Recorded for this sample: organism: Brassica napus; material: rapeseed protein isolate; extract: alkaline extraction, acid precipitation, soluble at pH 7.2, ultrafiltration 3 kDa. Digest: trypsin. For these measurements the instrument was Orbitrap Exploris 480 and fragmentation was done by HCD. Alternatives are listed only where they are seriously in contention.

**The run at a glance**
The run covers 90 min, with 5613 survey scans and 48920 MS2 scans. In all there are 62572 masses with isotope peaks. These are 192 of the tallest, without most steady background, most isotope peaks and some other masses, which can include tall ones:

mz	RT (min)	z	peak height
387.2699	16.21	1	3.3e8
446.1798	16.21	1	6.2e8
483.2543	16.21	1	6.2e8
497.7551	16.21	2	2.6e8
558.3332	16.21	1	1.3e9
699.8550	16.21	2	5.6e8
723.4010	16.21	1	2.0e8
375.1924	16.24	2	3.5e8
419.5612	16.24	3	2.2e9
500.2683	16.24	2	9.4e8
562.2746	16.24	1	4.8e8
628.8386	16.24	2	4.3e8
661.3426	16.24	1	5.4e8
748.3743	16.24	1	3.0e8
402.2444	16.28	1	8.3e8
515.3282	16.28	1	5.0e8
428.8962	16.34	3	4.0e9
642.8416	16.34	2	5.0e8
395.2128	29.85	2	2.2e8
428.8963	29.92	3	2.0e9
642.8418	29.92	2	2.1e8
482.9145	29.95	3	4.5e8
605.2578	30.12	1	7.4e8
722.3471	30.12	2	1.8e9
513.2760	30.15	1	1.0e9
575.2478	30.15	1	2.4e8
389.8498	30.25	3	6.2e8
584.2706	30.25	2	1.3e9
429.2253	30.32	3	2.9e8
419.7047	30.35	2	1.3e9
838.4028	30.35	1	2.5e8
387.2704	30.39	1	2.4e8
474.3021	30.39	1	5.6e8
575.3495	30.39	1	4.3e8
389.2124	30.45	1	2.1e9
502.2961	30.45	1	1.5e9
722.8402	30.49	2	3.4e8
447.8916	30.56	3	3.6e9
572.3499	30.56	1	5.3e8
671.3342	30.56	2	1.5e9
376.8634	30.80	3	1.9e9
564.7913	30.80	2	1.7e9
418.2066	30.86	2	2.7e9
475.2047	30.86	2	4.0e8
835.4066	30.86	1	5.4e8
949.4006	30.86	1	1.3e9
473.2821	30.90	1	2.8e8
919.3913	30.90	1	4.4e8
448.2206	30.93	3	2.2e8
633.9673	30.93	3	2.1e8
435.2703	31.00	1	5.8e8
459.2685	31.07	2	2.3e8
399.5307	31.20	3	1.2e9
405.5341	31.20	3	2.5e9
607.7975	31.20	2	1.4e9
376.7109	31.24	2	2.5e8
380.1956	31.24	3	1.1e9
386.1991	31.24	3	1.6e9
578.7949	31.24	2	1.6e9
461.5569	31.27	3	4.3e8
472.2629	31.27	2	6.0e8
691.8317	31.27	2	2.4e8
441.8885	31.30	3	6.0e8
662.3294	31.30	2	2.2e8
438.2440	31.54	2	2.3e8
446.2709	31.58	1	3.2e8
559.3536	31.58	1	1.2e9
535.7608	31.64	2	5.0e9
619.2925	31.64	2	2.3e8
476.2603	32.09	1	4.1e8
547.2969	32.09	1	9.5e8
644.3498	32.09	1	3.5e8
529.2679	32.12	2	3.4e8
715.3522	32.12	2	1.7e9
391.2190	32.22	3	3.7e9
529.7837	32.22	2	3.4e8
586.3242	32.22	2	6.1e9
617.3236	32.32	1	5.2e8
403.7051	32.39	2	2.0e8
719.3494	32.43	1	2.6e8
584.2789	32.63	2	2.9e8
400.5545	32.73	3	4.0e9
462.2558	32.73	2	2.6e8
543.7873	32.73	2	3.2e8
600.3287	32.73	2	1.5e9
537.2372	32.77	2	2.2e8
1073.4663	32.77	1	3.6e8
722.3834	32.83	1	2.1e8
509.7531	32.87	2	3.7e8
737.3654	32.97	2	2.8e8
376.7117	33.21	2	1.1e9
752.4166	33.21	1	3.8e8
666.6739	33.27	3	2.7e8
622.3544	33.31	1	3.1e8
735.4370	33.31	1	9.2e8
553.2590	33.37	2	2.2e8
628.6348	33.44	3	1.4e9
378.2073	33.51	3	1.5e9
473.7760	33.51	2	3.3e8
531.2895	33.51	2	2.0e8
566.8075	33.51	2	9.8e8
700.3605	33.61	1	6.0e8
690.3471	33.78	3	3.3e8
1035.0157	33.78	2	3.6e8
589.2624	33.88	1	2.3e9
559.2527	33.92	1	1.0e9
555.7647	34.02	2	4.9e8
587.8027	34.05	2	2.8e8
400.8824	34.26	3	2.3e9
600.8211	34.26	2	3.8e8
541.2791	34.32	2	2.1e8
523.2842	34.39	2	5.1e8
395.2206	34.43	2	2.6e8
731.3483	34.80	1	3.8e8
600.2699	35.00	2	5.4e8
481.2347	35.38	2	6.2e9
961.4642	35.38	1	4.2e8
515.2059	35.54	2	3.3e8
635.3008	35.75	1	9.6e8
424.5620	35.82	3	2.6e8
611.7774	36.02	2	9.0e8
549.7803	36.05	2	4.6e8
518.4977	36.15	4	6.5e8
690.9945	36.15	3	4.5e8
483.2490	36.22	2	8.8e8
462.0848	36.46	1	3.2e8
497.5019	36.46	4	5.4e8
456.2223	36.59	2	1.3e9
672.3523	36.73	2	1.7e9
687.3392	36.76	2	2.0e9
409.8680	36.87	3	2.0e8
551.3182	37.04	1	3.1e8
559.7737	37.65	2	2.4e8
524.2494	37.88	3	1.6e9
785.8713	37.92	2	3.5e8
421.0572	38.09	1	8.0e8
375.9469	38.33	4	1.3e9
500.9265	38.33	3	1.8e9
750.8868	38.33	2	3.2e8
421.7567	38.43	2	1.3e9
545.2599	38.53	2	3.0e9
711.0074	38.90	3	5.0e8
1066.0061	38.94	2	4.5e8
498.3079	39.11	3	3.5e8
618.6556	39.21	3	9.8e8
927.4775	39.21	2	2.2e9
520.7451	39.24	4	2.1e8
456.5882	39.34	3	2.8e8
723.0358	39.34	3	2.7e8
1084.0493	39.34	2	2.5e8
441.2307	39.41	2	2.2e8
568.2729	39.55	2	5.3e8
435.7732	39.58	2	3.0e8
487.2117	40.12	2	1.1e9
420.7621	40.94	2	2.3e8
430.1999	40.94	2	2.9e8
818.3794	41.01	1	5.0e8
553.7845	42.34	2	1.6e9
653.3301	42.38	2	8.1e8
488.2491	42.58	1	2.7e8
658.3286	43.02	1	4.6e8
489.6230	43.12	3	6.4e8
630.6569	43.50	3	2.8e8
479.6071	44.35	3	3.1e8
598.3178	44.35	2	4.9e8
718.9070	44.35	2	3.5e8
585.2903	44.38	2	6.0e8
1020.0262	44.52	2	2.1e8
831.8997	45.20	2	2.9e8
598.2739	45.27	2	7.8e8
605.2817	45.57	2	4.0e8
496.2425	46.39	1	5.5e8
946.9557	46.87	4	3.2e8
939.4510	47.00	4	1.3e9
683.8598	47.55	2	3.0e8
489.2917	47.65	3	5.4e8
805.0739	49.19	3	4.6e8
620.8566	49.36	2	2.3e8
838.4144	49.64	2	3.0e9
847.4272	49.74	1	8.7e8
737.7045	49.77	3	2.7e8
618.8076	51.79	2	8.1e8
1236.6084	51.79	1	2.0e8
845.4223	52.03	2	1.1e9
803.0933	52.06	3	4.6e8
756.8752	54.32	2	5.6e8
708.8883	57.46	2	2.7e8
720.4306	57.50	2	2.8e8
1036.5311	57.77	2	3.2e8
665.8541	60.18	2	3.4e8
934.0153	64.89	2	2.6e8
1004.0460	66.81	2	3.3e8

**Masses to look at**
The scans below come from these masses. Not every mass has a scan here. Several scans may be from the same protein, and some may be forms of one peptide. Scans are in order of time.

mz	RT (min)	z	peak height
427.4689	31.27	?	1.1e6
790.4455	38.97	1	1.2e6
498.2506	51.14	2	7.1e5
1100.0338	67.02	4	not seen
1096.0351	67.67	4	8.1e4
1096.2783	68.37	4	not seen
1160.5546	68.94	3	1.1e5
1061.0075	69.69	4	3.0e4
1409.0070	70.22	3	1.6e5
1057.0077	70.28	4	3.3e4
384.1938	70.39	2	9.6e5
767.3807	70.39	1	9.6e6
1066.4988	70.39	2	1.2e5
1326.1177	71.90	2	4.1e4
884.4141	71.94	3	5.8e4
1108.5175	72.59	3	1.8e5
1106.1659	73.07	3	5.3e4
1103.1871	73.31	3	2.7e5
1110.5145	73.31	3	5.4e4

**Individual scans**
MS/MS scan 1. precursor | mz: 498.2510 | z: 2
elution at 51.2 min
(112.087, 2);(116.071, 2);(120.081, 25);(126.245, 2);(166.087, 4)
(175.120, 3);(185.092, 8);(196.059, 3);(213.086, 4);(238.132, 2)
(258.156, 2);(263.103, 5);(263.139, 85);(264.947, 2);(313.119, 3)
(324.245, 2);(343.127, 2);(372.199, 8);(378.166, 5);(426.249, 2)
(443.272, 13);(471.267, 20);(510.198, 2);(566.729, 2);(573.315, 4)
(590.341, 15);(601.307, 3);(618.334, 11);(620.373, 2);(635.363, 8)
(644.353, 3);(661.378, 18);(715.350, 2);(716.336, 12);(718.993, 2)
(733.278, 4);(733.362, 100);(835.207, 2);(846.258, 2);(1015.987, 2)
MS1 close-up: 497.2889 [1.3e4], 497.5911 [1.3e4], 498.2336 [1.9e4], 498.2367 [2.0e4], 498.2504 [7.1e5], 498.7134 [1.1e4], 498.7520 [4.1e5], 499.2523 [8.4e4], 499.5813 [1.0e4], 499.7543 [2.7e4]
Annotation:
112.087  imm R-NH3
120.081  imm F
166.087  y1
185.092  internal-DP-CO
213.086  internal-DP
258.156  b2
263.103  internal-FD
263.139  y2
372.199  b3
378.166  y3
443.272  a4
471.267  b4
590.341  a5
601.307  b5-NH3
618.334  b5
715.350  b6-H2O
716.336  b6-NH3
733.362  b6
Sequence: RTNVFDPF
Assignment confidence: confident
Alternative assignments: nothing close
Protein: hypothetical protein (DARMORV10_A06P20970.1, A0A816SWR0)

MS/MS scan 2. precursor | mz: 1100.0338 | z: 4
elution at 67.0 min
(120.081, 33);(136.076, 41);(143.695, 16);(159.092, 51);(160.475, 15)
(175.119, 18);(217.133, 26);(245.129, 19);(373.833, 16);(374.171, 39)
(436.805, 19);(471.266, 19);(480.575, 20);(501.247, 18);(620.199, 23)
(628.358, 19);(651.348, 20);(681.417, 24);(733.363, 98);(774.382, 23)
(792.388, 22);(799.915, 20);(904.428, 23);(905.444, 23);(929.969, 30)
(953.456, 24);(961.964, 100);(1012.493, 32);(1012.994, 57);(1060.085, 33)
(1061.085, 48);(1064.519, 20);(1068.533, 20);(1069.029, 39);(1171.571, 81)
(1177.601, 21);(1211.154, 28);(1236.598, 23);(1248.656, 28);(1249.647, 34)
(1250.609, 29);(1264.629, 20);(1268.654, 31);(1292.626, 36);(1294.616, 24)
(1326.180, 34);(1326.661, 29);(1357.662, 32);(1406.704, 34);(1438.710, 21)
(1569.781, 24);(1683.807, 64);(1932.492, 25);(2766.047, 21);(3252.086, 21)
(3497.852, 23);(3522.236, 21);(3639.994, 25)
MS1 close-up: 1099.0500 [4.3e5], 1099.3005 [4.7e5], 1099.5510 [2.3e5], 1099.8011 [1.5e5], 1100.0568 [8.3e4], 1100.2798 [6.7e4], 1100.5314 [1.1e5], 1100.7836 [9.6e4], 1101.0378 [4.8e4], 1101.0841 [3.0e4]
Annotation:
120.081  imm F
136.076  imm Y
374.171  internal-PFE
471.266  b4
651.348  y6
733.363  b6
904.428  y18-H2O(2+)
905.444  y26(3+)
929.969  y19-CH4SO(2+)
953.456  y19-NH3(2+)
961.964  y19(2+)
1012.493  y20(2+)
1012.994  y20(2+)+i
1064.519  b9
1069.029  y21(2+)
1177.601  b10
1248.656  y12
1264.629  a11
1292.626  b11
1357.662  y26(2+)
1683.807  b14
Sequence: RTNVFDPFSLDLYDPFEGFLTPSGM[Oxidation]TNAPSKDVAAFTNAK
Assignment confidence: fairly confident
Alternative assignments: nothing close
Protein: hypothetical protein (DARMORV10_A06P20970.1, A0A816SWR0)

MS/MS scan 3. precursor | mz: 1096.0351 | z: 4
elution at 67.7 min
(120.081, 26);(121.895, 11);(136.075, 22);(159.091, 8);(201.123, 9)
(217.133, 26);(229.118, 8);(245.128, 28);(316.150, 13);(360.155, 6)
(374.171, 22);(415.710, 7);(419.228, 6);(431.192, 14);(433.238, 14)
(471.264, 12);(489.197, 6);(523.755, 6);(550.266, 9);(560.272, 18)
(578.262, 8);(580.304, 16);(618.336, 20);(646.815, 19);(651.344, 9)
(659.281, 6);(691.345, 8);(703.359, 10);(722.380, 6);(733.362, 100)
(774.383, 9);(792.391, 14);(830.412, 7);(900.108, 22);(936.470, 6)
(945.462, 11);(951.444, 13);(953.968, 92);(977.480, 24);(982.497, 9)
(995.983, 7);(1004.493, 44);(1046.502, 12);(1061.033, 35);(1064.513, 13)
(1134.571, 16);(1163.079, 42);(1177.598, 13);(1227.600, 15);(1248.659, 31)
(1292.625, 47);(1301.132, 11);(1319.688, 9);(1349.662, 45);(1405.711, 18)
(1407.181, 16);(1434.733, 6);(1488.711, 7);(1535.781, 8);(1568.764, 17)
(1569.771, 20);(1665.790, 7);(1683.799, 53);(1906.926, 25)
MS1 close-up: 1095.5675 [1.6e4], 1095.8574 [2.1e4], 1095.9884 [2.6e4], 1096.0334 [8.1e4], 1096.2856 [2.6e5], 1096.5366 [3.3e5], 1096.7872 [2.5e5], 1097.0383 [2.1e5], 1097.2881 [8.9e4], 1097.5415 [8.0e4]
Compared with scan 2, the neutral mass is about 15.99 Da lighter. The peaks in common include that scan's b4, b6, b9, b10, b11, b14, y6 and y12. Moved by the same mass, divided by the ion's charge: scan 2's y19(2+) to 953.968, y20(2+) to 1004.493, y21(2+) to 1061.033, y26(2+) to 1349.662, y26(3+) to 900.108.
Annotation:
120.081  imm F
136.075  imm Y
201.123  y2-NH3
217.133  internal-PF-CO
229.118  internal-LD
245.128  internal-PF
316.150  internal-SLD
360.155  internal-FDP
374.171  internal-PFE
415.710  b7(2+)
419.228  internal-GFLT
431.192  internal-PFEG
433.238  y4
471.264  b4
489.197  internal-DPFE
523.755  b9-H2O(2+)
560.272  internal-PFSLD
578.262  internal-PFEGF
580.304  y5
618.336  b5
646.815  b11(2+)
651.344  y6
691.345  internal-PFEGFL
703.359  b12(2+)
722.380  y7
733.362  b6
830.412  b7
900.108  y26(3+)
936.470  y9
945.462  y19-NH3(2+)
953.968  y19(2+)
977.480  b8
995.983  y20-NH3(2+)
1004.493  y20(2+)
1046.502  b9-H2O
1061.033  y21(2+)
1064.513  b9
1134.571  y22(2+)
1163.079  y23(2+)
1177.598  b10
1227.600  y24(2+)
1248.659  y12
1292.625  b11
1301.132  y25(2+)
1319.688  y13
1349.662  y26(2+)
1405.711  b12
1407.181  y27(2+)
1488.711  y28(2+)
1568.764  b13
1569.771  b13+i
1665.790  b14-H2O
1683.799  b14
1906.926  y19
Sequence: RTNVFDPFSLDLYDPFEGFLTPSGMTNAPSKDVAAFTNAK
Assignment confidence: confident
Alternative assignments: nothing close
Protein: hypothetical protein (DARMORV10_A06P20970.1, A0A816SWR0)

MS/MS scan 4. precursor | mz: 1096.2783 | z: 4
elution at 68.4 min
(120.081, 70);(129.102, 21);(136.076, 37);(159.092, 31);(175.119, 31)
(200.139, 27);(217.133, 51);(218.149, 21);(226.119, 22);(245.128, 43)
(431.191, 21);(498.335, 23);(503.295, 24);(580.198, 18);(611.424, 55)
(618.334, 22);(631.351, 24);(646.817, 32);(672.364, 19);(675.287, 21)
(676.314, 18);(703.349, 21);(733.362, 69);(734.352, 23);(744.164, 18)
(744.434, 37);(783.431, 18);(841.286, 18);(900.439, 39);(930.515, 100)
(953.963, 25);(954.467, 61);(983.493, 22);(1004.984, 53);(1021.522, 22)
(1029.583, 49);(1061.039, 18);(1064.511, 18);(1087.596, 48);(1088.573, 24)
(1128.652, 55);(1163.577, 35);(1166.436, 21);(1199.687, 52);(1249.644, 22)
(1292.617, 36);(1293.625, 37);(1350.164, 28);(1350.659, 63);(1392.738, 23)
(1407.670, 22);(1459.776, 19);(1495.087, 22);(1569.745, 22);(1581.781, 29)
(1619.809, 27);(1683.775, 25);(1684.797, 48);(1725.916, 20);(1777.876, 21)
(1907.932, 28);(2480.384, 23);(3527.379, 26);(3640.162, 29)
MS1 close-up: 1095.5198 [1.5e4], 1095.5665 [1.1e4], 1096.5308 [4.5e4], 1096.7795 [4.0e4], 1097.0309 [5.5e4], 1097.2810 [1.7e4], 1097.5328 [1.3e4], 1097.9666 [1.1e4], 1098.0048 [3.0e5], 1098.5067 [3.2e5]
Against scan 3, this peptide measures about 0.97 Da heavier. Shared peaks include that scan's b5, b6, b9, b11, b11(2+), b12(2+) and b14. Shifted by that mass, divided by the ion's charge: that scan's y12 to 1249.644, y19 to 1907.932, y19(2+) to 954.467, y20(2+) to 1004.984, y23(2+) to 1163.577.
Annotation:
120.081  imm F
129.102  y1-H2O
136.076  imm Y
200.139  y2-H2O
218.149  y2
431.191  internal-PFEG
618.334  b5
646.817  b11(2+)
703.349  b12(2+)
733.362  b6
900.439  y26(3+)
954.467  y19(2+)
1004.984  y20(2+)
1064.511  b9
1163.577  y23(2+)
1249.644  y12
1292.617  b11
1293.625  b11+i
1350.164  y26(2+)
1350.659  b37(3+)
1407.670  y27(2+)
1683.775  b14
1907.932  y19
Sequence: RTNVFDPFSLDLYDPFEGFLTPSGMTNAPSKDVAAFTN[Deamidated]AK
Assignment confidence: leaning
Alternative assignments: nothing close
Protein: hypothetical protein (DARMORV10_A06P20970.1, A0A816SWR0), if the peptide is right
Likely interfering peptide: GVSM[Oxidation]GIESVVDKENAKLSNGVGDAAC[Carbamidomethyl]SAC[Carbamidomethyl]EMAVVWIQSQLR (4+), giving y1 175.119, y4 503.295, y5 631.351, y6 744.434, y7 930.515, y8 1029.583, y9 1128.652, y10 1199.687, y12 1459.776, y13 1619.809, y15 1777.876

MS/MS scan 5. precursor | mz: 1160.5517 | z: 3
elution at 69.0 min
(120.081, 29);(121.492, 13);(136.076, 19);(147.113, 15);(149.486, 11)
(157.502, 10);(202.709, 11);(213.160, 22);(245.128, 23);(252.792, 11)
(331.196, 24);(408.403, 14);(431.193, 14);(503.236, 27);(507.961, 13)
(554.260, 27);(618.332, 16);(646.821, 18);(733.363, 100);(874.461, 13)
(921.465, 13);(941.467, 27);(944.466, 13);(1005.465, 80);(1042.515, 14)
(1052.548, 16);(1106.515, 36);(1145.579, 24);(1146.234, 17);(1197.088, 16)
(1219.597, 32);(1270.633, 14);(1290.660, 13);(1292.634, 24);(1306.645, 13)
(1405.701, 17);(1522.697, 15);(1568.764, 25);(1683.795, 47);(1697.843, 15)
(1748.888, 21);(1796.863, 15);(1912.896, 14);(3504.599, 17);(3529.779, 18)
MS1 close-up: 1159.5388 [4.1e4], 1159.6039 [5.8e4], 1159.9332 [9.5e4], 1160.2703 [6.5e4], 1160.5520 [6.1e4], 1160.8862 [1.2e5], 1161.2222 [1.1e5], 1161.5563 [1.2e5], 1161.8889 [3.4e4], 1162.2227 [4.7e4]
Relative to scan 2, the neutral mass is about 917.47 Da lighter. Recurring here: that scan's b6, b11 and b14. Shifted by that mass, divided by the ion's charge: that scan's y19(2+) to 503.236 (y10(2+) here).
Annotation:
120.081  imm F
136.076  imm Y
147.113  y1
245.128  internal-PF
331.196  y3
431.193  internal-PFEG
503.236  y10(2+)
618.332  b5
646.821  b11(2+)
733.363  b6
941.467  y10-CH4SO
1005.465  y10
1042.515  y11-CH4SO
1106.515  y11
1219.597  y12
1292.634  b11
1405.701  b12
1568.764  b13
1683.795  b14
1796.863  y17
Sequence: RTNVFDPFSLDLYDPFEGFLTPSGM[Oxidation]TNAPSK
Assignment confidence: fairly confident
Alternative assignments: nothing close
Protein: hypothetical protein (DARMORV10_A06P20970.1, A0A816SWR0)

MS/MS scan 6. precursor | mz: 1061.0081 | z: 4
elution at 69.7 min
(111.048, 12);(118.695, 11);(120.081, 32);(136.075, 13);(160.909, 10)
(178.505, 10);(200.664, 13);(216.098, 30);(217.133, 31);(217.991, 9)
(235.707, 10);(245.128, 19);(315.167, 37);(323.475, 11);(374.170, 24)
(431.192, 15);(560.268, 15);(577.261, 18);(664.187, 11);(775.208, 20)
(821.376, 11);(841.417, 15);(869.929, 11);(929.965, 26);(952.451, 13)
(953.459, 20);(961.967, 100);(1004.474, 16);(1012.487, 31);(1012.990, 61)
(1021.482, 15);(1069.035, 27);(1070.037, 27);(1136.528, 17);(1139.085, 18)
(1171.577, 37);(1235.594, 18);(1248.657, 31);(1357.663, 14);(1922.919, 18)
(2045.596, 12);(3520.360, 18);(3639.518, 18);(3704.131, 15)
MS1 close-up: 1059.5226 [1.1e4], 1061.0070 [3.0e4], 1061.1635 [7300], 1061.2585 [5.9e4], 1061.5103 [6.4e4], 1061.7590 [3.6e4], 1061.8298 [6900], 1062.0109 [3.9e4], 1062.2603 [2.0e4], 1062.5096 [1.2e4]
Against scan 2, the neutral mass is about 156.10 Da lighter. The peaks in common include that scan's y12, y19(2+), y20(2+), y21(2+) and y26(2+). Shifted by that mass: that scan's b4 to 315.167 (b3 here), b6 to 577.261 (b5 here), b11 to 1136.528 (b10 here).
Annotation:
120.081  imm F
136.075  imm Y
216.098  b2
217.133  internal-PF-CO
245.128  internal-PF
315.167  b3
374.170  internal-PFE
431.192  internal-PFEG
560.268  internal-PFSLD
577.261  b5
821.376  b7
841.417  y16(2+)
869.929  y17(2+)
929.965  y19-CH4SO(2+)
953.459  y19-NH3(2+)
961.967  y19(2+)
1004.474  b9-NH3
1012.487  y20(2+)
1012.990  y20(2+)+i
1069.035  y21(2+)
1136.528  b10
1235.594  y24(2+)
1248.657  y12
1357.663  y26(2+)
1922.919  y19
Sequence: TNVFDPFSLDLYDPFEGFLTPSGM[Oxidation]TNAPSKDVAAFTNAK
Assignment confidence: fairly confident
Alternative assignments: nothing close
Protein: hypothetical protein (DARMORV10_A06P20970.1, A0A816SWR0)

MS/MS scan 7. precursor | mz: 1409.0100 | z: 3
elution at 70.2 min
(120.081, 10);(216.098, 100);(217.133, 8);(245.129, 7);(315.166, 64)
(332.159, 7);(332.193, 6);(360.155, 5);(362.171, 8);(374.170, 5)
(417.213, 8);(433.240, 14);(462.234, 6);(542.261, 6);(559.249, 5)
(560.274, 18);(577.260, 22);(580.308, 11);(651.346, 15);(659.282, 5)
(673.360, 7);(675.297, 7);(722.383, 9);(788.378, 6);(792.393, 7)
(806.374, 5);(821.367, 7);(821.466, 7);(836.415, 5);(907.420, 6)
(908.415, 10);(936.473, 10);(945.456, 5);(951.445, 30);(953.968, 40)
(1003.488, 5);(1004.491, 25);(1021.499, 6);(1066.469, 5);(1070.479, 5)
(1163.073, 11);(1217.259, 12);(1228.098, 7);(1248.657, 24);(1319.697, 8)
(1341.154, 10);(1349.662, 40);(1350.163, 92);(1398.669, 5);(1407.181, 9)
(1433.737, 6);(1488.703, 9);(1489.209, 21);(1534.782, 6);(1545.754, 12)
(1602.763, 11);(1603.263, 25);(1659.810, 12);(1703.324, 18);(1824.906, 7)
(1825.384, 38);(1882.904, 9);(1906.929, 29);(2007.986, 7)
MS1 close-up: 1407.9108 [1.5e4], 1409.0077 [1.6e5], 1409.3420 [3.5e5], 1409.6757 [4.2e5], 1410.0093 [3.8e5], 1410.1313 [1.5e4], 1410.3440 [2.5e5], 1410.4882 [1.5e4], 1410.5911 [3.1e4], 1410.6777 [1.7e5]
Relative to scan 6, the neutral mass is about 16.00 Da lighter. Shared peaks include scan 6's b2, b3, b5 and y12. Shifted by that mass, divided by the ion's charge: that scan's y19 to 1906.929, y19(2+) to 953.968, y20(2+) to 1004.491, y26(2+) to 1349.662.
Annotation:
120.081  imm F
216.098  b2
217.133  internal-PF-CO
245.129  internal-PF
315.166  b3
332.159  internal-PFS
332.193  y3
360.155  internal-FDP
362.171  internal-VFD
374.170  internal-PFE
433.240  y4
462.234  b4
559.249  b5-H2O
560.274  internal-PFSLD
577.260  b5
580.308  y5
651.346  y6
673.360  internal-PFSLDL
722.383  y7
908.415  b8
936.473  y9
945.456  y19-NH3(2+)
953.968  y19(2+)
1003.488  b9-H2O
1004.491  y20(2+)
1021.499  b9
1163.073  y23(2+)
1248.657  y12
1319.697  y13
1341.154  y26-NH3(2+)
1349.662  y26(2+)
1350.163  y26(2+)+i
1398.669  y27-NH3(2+)
1407.181  y27(2+)
1433.737  y14
1488.703  y28(2+)
1489.209  y28(2+)+i
1534.782  y15
1602.763  y30(2+)
1603.263  y30(2+)+i
1906.929  y19
2007.986  y20
Sequence: TNVFDPFSLDLYDPFEGFLTPSGMTNAPSKDVAAFTNAK
Assignment confidence: confident
Alternative assignments: nothing close
Protein: hypothetical protein (DARMORV10_A06P20970.1, A0A816SWR0)

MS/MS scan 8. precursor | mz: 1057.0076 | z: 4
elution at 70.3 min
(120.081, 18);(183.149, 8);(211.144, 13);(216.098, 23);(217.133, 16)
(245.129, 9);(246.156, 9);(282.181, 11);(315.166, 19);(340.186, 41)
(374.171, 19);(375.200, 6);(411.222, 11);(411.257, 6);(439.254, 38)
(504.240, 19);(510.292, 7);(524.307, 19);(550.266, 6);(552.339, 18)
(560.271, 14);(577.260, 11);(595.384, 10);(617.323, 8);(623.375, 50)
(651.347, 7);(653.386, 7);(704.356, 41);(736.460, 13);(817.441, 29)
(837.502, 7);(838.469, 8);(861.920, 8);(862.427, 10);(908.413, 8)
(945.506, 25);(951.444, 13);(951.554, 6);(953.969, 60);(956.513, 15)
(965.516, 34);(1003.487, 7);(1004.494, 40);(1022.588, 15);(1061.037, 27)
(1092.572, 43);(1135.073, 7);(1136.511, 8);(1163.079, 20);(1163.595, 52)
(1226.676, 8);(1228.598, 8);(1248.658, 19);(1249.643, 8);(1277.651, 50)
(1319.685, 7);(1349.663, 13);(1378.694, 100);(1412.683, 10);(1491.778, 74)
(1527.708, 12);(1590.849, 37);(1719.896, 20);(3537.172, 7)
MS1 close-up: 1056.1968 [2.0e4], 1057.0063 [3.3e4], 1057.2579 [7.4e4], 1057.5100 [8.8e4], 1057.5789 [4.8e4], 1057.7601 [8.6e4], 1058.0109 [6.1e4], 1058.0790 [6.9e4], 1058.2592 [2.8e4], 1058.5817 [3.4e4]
Same neutral mass as scan 7, in a different charge state and at about the same time. The peaks in common include that scan's b8, y6, y12, y13, y19(2+), y20(2+), y23(2+) and y26(2+).
Annotation:
120.081  imm F
216.098  b2
315.166  b3
374.171  internal-PFE
560.271  internal-PFSLD
577.260  b5
651.347  y6
861.920  y17(2+)
862.427  y17(2+)+i
908.413  b8
953.969  y19(2+)
1003.487  b9-H2O
1004.494  y20(2+)
1061.037  y21(2+)
1163.079  y23(2+)
1248.658  y12
1319.685  y13
1349.663  y26(2+)
1412.683  b12
1527.708  b13
Sequence: TNVFDPFSLDLYDPFEGFLTPSGMTNAPSKDVAAFTNAK
Assignment confidence: fairly confident
Alternative assignments: nothing close
Protein: hypothetical protein (DARMORV10_A06P20970.1, A0A816SWR0)
Likely interfering peptide: ALPLEVITNAFQISLEEAR (2+), giving y2 246.156, b3 282.181, y3 375.200, y4 504.240, b5 524.307, y5 617.323, b6 623.375, y6 704.356, b7 736.460, y7 817.441, b8 837.502, b9 951.554, b10 1022.588, y9 1092.572, y11 1277.651, y12 1378.694, y13 1491.778, y14 1590.849, y15 1719.896

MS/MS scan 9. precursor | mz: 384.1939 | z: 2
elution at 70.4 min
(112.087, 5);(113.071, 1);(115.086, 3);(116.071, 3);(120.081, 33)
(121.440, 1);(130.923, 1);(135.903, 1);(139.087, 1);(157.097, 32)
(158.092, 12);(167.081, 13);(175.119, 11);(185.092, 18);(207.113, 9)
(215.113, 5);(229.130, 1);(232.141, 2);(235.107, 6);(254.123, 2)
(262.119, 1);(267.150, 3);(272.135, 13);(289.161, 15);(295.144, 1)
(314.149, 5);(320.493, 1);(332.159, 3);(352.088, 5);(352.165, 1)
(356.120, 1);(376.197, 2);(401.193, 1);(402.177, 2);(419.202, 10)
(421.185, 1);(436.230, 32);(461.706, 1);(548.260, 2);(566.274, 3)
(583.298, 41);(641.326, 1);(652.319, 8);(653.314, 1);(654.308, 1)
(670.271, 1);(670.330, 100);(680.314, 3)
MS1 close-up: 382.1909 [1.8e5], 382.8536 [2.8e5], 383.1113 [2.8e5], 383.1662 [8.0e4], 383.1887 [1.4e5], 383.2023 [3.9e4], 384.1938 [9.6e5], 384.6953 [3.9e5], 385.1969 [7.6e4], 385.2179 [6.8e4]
Annotation:
112.087  imm R-NH3
120.081  imm F
157.097  a2
158.092  y1-NH3
167.081  b2-H2O
175.119  y1
185.092  b2
207.113  internal-SF-CO
215.113  y2-NH3
232.141  y2
235.107  internal-SF
262.119  internal-FGG
267.150  internal-FF-CO
272.135  y3-NH3
289.161  y3
295.144  internal-FF
314.149  b3-H2O
332.159  b3
352.165  internal-FFG
419.202  y4-NH3
436.230  y4
566.274  y5-NH3
583.298  y5
652.319  y6-H2O
670.330  y6
Sequence: PSFFGGR
Assignment confidence: confident
Alternative assignments: nothing close
Protein: hypothetical protein (DARMORV10_A06P20970.1, A0A816SWR0)

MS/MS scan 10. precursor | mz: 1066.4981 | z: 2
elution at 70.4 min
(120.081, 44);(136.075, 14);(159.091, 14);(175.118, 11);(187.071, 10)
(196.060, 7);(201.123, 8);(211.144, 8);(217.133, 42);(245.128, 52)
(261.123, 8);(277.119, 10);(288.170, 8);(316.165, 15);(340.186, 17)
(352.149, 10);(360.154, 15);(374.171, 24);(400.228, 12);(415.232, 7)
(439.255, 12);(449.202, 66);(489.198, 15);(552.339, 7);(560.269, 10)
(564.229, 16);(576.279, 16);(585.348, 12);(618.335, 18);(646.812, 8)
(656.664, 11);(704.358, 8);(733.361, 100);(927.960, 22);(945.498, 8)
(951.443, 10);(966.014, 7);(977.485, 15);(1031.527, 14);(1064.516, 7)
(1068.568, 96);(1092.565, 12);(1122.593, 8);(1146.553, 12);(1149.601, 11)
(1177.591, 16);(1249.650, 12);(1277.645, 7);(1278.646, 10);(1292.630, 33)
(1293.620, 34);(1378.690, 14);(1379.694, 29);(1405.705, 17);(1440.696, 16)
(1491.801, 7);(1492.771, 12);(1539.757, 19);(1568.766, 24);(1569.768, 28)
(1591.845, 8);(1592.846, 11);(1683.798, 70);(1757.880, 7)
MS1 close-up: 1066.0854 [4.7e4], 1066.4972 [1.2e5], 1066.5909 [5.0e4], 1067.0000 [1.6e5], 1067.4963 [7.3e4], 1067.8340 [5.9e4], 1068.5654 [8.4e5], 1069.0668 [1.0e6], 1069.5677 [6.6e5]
Relative to scan 3, the neutral mass is about 2249.13 Da lighter. Recurring here: scan 3's b8, b9, b10, b11, b11(2+), b12, b13 and b14.
Annotation:
120.081  imm F
136.075  imm Y
187.071  y2-H2O
352.149  y3
360.154  internal-FDP
374.171  internal-PFE
449.202  y4
489.198  internal-DPFE
560.269  internal-PFSLD
564.229  y5
618.335  b5
646.812  b11(2+)
733.361  b6
977.485  b8
1064.516  b9
1149.601  a10
1177.591  b10
1292.630  b11
1405.705  b12
1568.766  b13
1569.768  b13+i
1683.798  b14
Sequence: RTNVFDPFSLDLYDPFEG
Assignment confidence: confident
Alternative assignments: nothing close
Protein: hypothetical protein (DARMORV10_A06P20970.1, A0A816SWR0)

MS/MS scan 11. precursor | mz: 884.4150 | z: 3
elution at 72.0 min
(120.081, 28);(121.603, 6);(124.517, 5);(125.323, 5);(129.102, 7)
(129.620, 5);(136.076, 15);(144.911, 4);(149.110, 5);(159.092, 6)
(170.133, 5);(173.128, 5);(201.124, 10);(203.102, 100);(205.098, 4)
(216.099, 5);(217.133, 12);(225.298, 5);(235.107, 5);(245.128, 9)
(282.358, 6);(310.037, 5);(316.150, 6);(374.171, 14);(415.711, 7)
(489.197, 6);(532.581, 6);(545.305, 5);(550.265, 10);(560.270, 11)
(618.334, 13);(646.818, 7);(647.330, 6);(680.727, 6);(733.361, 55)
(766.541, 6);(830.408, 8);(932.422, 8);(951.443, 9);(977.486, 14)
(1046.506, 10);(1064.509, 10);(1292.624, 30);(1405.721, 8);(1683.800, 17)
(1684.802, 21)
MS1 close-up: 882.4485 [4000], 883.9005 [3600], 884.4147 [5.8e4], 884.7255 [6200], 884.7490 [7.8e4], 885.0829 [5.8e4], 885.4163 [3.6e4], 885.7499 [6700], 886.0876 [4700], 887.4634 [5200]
Compared with scan 10, this peptide measures about 519.24 Da heavier. Recurring here: scan 10's b5, b6, b8, b9, b11, b11(2+), b12 and b14.
Annotation:
120.081  imm F
136.076  imm Y
173.128  internal-SL-CO
201.124  internal-SL
203.102  y2
205.098  internal-GF
216.099  internal-TN
217.133  internal-PF-CO
235.107  internal-FS
245.128  internal-PF
316.150  internal-SLD
374.171  internal-PFE
415.711  b7(2+)
489.197  internal-DPFE
560.270  internal-PFSLD
618.334  b5
646.818  b11(2+)
733.361  b6
830.408  b7
977.486  b8
1046.506  b9-H2O
1064.509  b9
1292.624  b11
1405.721  b12
1683.800  b14
1684.802  b14+i
Sequence: RTNVFDPFSLDLYDPFEGFSTPS
Assignment confidence: fairly confident
Alternative assignments: nothing close
Protein: a variant or close relative of hypothetical protein (DARMORV10_A06P20970.1, A0A816SWR0)

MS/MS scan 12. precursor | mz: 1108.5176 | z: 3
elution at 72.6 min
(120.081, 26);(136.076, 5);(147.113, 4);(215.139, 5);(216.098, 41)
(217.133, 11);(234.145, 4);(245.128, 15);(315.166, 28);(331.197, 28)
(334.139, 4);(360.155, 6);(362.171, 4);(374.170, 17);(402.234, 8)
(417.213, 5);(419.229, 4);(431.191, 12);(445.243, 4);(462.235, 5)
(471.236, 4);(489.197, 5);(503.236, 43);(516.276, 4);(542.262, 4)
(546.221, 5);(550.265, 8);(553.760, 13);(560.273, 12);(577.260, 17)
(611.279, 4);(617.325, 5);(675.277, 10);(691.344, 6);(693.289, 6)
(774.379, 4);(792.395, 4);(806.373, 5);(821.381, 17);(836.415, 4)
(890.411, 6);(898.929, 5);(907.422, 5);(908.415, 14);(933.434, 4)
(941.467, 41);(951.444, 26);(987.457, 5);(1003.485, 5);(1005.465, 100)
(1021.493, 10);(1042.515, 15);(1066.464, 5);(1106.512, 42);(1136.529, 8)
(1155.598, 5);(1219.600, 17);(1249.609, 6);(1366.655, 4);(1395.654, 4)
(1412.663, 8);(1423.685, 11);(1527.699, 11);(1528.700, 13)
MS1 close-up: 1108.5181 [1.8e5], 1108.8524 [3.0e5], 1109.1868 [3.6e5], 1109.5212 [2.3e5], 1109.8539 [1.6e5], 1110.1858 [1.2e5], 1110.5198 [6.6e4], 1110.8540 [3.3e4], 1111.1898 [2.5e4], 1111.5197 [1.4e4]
Relative to scan 5, this peptide measures about 156.10 Da lighter. Recurring here: that scan's y1, y3, y10, y10(2+), y11 and y12. Moved by the same mass: that scan's b5 to 462.235 (b4 here), b6 to 577.260 (b5 here), b11 to 1136.529 (b10 here), b12 to 1249.609 (b11 here), b13 to 1412.663 (b12 here).
Annotation:
120.081  imm F
136.076  imm Y
147.113  y1
215.139  internal-LT
216.098  b2
217.133  internal-PF-CO
234.145  y2
245.128  internal-PF
315.166  b3
331.197  y3
334.139  internal-FEG
360.155  internal-FDP
362.171  internal-VFD
374.170  y7-NH3(2+)
402.234  y4
419.229  internal-GFLT
431.191  internal-PFEG
445.243  internal-PFSL
462.235  b4
471.236  y10-CH4SO(2+)
489.197  internal-DPFE
503.236  y10(2+)
516.276  y5
553.760  y11(2+)
560.273  internal-PFSLD
577.260  b5
617.325  y6
691.344  internal-PFEGFL
821.381  b7
890.411  b8-H2O
898.929  y17(2+)
908.415  b8
941.467  y10-CH4SO
987.457  y10-H2O
1003.485  b9-H2O
1005.465  y10
1021.493  b9
1042.515  y11-CH4SO
1106.512  y11
1136.529  b10
1155.598  y12-CH4SO
1219.600  y12
1249.609  b11
1366.655  y13
1395.654  b12-NH3
1412.663  b12
1423.685  y14
1527.699  b13
1528.700  b13+i
Sequence: TNVFDPFSLDLYDPFEGFLTPSGM[Oxidation]TNAPSK
Assignment confidence: confident
Alternative assignments: nothing close
Protein: hypothetical protein (DARMORV10_A06P20970.1, A0A816SWR0)

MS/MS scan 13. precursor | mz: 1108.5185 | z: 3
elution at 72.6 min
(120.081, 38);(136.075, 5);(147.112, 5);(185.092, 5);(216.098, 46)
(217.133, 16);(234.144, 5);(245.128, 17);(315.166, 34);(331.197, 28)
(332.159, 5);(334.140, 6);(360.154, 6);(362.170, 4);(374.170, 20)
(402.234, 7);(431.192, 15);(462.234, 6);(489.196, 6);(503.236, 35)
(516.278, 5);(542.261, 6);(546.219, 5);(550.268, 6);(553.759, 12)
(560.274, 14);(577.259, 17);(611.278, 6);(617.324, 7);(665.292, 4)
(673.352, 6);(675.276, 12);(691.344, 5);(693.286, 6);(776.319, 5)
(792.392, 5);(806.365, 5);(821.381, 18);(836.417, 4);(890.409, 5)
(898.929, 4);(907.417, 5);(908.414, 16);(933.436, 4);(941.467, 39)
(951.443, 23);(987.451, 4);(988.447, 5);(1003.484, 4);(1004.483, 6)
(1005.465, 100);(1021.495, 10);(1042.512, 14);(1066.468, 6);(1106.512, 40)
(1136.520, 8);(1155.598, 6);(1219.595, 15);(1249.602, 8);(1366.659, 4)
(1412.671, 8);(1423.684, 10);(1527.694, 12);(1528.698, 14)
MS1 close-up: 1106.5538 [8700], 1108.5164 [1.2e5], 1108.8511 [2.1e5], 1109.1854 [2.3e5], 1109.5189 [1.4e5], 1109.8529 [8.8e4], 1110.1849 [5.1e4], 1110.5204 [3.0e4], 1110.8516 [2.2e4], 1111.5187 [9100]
The same precursor as scan 12 and at about the same time. Recurring here: scan 12's y10, y10(2+), y11, y11(2+), y12, y13, y14 and y17(2+).
Annotation:
120.081  imm F
136.075  imm Y
147.112  y1
185.092  internal-PS
216.098  b2
217.133  internal-PF-CO
234.144  y2
245.128  internal-PF
315.166  b3
331.197  y3
332.159  internal-PFS
334.140  internal-FEG
360.154  internal-FDP
362.170  internal-VFD
374.170  y7-NH3(2+)
402.234  y4
431.192  internal-PFEG
462.234  b4
489.196  internal-DPFE
503.236  y10(2+)
516.278  y5
553.759  y11(2+)
560.274  internal-PFSLD
577.259  b5
617.324  y6
673.352  internal-PFSLDL
691.344  internal-PFEGFL
821.381  b7
890.409  b8-H2O
898.929  y17(2+)
908.414  b8
941.467  y10-CH4SO
987.451  y10-H2O
988.447  y10-NH3
1003.484  b9-H2O
1005.465  y10
1021.495  b9
1042.512  y11-CH4SO
1106.512  y11
1136.520  b10
1155.598  y12-CH4SO
1219.595  y12
1249.602  b11
1366.659  y13
1412.671  b12
1423.684  y14
1527.694  b13
1528.698  b13+i
Sequence: TNVFDPFSLDLYDPFEGFLTPSGM[Oxidation]TNAPSK
Assignment confidence: confident
Alternative assignments: nothing close
Protein: hypothetical protein (DARMORV10_A06P20970.1, A0A816SWR0)

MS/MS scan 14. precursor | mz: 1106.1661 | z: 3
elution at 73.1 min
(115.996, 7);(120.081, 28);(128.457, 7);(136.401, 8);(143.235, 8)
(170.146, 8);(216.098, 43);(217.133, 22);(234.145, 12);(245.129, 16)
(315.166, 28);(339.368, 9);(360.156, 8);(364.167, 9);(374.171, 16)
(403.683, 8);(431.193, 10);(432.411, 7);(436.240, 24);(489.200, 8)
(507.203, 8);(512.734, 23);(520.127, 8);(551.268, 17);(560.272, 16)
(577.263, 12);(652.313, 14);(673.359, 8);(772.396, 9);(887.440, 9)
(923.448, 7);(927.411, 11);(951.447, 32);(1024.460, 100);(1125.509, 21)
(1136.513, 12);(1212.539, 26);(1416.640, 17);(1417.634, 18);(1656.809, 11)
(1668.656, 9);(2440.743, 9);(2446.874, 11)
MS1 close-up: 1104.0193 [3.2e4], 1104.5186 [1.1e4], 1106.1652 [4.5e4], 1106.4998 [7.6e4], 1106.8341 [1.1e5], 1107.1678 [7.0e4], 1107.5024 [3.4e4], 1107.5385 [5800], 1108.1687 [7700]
Annotation:
120.081  imm F
216.098  b2
217.133  internal-PF-CO
234.145  y2
245.129  internal-PF
315.166  b3
360.156  internal-FDP
374.171  internal-PFE
431.193  internal-PFEG
436.240  y4
489.200  internal-DPFE
512.734  y10(2+)
551.268  y5
560.272  internal-PFSLD
577.263  b5
652.313  y6
673.359  internal-PFSLDL
927.411  y9
1024.460  y10
1125.509  y11
1212.539  y12
1416.640  y14
1417.634  y14+i
Sequence: TNVFDPFSLDLYDPFEGFSTPSGMTN[Deamidated]TTSK
Assignment confidence: fairly confident
Alternative assignments: nothing close
Protein: a variant or close relative of hypothetical protein (DARMORV10_A06P20970.1, A0A816SWR0)

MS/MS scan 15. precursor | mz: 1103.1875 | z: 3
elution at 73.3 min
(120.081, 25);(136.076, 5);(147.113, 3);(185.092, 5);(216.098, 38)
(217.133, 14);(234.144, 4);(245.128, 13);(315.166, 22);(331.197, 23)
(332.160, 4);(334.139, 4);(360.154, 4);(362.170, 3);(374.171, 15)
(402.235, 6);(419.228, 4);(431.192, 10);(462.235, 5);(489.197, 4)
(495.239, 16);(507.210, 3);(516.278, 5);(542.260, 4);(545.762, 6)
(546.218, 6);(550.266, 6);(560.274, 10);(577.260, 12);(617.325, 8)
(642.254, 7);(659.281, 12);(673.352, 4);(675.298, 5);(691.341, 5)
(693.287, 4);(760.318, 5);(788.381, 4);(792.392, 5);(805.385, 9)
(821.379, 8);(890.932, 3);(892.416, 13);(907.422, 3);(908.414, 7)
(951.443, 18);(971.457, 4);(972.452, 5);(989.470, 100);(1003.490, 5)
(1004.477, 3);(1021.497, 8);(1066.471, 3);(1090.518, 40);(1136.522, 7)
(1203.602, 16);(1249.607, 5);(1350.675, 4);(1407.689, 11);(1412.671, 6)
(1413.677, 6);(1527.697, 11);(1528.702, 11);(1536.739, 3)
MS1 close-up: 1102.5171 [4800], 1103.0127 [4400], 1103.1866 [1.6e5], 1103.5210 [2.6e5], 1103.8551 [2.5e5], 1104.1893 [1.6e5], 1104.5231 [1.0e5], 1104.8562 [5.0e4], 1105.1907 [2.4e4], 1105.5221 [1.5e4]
Compared with scan 12, the neutral mass is about 15.99 Da lighter. Shared peaks include that scan's b12, b13, y1, y2, y3, y4, y5 and y6. Moved by the same mass, divided by the ion's charge: scan 12's y10 to 989.470, y10(2+) to 495.239, y11 to 1090.518, y11(2+) to 545.762, y12 to 1203.602.
Annotation:
120.081  imm F
136.076  imm Y
147.113  y1
185.092  internal-PS
216.098  b2
217.133  internal-PF-CO
234.144  y2
245.128  internal-PF
315.166  b3
331.197  y3
332.160  internal-PFS
334.139  internal-FEG
360.154  internal-FDP
362.170  internal-VFD
374.171  internal-PFE
402.235  y4
419.228  internal-GFLT
431.192  internal-PFEG
462.235  b4
489.197  internal-DPFE
495.239  y10(2+)
507.210  internal-DLYD
516.278  y5
545.762  y11(2+)
560.274  internal-PFSLD
577.260  b5
617.325  y6
673.352  internal-PFSLDL
691.341  internal-PFEGFL
805.385  y8
821.379  b7
890.932  y17(2+)
892.416  y9
908.414  b8
971.457  y10-H2O
972.452  y10-NH3
989.470  y10
1003.490  b9-H2O
1004.477  b9-NH3
1021.497  b9
1090.518  y11
1136.522  b10
1203.602  y12
1249.607  b11
1350.675  y13
1407.689  y14
1412.671  b12
1413.677  b12+i
1527.697  b13
1528.702  b13+i
1536.739  y15
Sequence: TNVFDPFSLDLYDPFEGFLTPSGMTNAPSK
Assignment confidence: confident
Alternative assignments: nothing close
Protein: hypothetical protein (DARMORV10_A06P20970.1, A0A816SWR0)

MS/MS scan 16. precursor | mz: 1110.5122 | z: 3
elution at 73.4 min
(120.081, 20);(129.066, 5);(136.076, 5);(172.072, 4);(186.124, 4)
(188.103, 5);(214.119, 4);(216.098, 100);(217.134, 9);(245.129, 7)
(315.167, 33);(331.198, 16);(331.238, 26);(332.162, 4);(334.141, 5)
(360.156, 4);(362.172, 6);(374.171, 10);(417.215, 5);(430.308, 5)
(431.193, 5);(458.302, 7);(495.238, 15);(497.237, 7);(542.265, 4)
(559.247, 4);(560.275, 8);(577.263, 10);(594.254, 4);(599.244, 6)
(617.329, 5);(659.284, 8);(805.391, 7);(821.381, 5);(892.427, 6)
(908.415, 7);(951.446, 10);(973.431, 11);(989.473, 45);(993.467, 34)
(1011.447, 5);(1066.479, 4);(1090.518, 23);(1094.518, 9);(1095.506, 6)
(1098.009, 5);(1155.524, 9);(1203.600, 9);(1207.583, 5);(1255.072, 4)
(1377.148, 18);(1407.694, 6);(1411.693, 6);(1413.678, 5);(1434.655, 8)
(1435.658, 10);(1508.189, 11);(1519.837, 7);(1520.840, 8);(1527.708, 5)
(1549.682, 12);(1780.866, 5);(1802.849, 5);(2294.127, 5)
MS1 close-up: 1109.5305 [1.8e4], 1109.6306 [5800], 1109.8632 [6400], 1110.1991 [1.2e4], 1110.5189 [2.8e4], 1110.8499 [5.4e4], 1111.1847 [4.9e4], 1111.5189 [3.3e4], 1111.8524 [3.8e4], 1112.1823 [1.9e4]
Against scan 15, this peptide measures about 21.97 Da heavier. The peaks in common include scan 15's y6, y8, y9, y10, y10(2+), y11, y12 and y14. Shifted by that mass: that scan's b12 to 1434.655, b13 to 1549.682.
Annotation:
120.081  imm F
136.076  imm Y
186.124  internal-NV-CO
188.103  a2
214.119  internal-NV
216.098  b2
217.134  internal-PF-CO
245.129  internal-PF
315.167  b3
331.198  y3
332.162  internal-PFS
334.141  internal-FEG
360.156  internal-FDP
362.172  internal-VFD
374.171  internal-PFE
431.193  internal-PFEG
495.238  y10(2+)
559.247  b5-H2O
577.263  b5
617.329  y6
805.391  y8
821.381  b7
892.427  y9
908.415  b8
989.473  y10
1090.518  y11
1203.600  y12
1255.072  y23(2+)
1377.148  y25(2+)
1407.694  y14
1434.655  b12
1435.658  b12+i
1508.189  y27(2+)
1549.682  b13
1780.866  y17
Sequence: TNVFDPFSLDLYDPFEGFLTPSGMTNAPSK + a sodium ion in place of a proton (+21.982 Da) (site open)
Assignment confidence: fairly confident
Alternative assignments: nothing close
Protein: hypothetical protein (DARMORV10_A06P20970.1, A0A816SWR0)

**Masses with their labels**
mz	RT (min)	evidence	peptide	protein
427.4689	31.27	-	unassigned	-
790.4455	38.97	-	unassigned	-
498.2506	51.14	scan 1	RTNVFDPF	hypothetical protein (A0A816SWR0)
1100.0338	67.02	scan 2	RTNVFDPFSLDLYDPFEGFLTPSGM[Oxidation]TNAPSKDVAAFTNAK	hypothetical protein (A0A816SWR0)
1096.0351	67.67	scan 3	RTNVFDPFSLDLYDPFEGFLTPSGMTNAPSKDVAAFTNAK	hypothetical protein (A0A816SWR0)
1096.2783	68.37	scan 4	RTNVFDPFSLDLYDPFEGFLTPSGMTNAPSKDVAAFTN[Deamidated]AK (uncertain)	hypothetical protein (A0A816SWR0), if the peptide is right
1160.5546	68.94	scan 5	RTNVFDPFSLDLYDPFEGFLTPSGM[Oxidation]TNAPSK	hypothetical protein (A0A816SWR0)
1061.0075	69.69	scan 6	TNVFDPFSLDLYDPFEGFLTPSGM[Oxidation]TNAPSKDVAAFTNAK	hypothetical protein (A0A816SWR0)
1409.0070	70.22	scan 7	TNVFDPFSLDLYDPFEGFLTPSGMTNAPSKDVAAFTNAK	hypothetical protein (A0A816SWR0)
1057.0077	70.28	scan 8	TNVFDPFSLDLYDPFEGFLTPSGMTNAPSKDVAAFTNAK	hypothetical protein (A0A816SWR0)
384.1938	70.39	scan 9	PSFFGGR	hypothetical protein (A0A816SWR0)
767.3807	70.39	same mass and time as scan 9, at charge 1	PSFFGGR	hypothetical protein (A0A816SWR0)
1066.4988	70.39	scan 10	RTNVFDPFSLDLYDPFEG	hypothetical protein (A0A816SWR0)
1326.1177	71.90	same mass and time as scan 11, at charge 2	RTNVFDPFSLDLYDPFEGFSTPS	a variant or close relative of hypothetical protein (A0A816SWR0)
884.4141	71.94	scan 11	RTNVFDPFSLDLYDPFEGFSTPS	a variant or close relative of hypothetical protein (A0A816SWR0)
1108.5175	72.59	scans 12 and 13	TNVFDPFSLDLYDPFEGFLTPSGM[Oxidation]TNAPSK	hypothetical protein (A0A816SWR0)
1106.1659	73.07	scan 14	TNVFDPFSLDLYDPFEGFSTPSGMTN[Deamidated]TTSK	a variant or close relative of hypothetical protein (A0A816SWR0)
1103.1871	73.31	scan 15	TNVFDPFSLDLYDPFEGFLTPSGMTNAPSK	hypothetical protein (A0A816SWR0)
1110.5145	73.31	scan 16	TNVFDPFSLDLYDPFEGFLTPSGMTNAPSK and a sodium ion in place of a proton (+21.982 Da), position not fixed by the fragments	hypothetical protein (A0A816SWR0)

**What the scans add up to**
- Scans 1, 2, 3, 5, 6, 7, 8, 9, 10, 11, 12, 13, 14, 15 and 16: 9 peptides of hypothetical protein (DARMORV10_A06P20970.1, A0A816SWR0) or of its close relatives. Scan 4 may belong here too.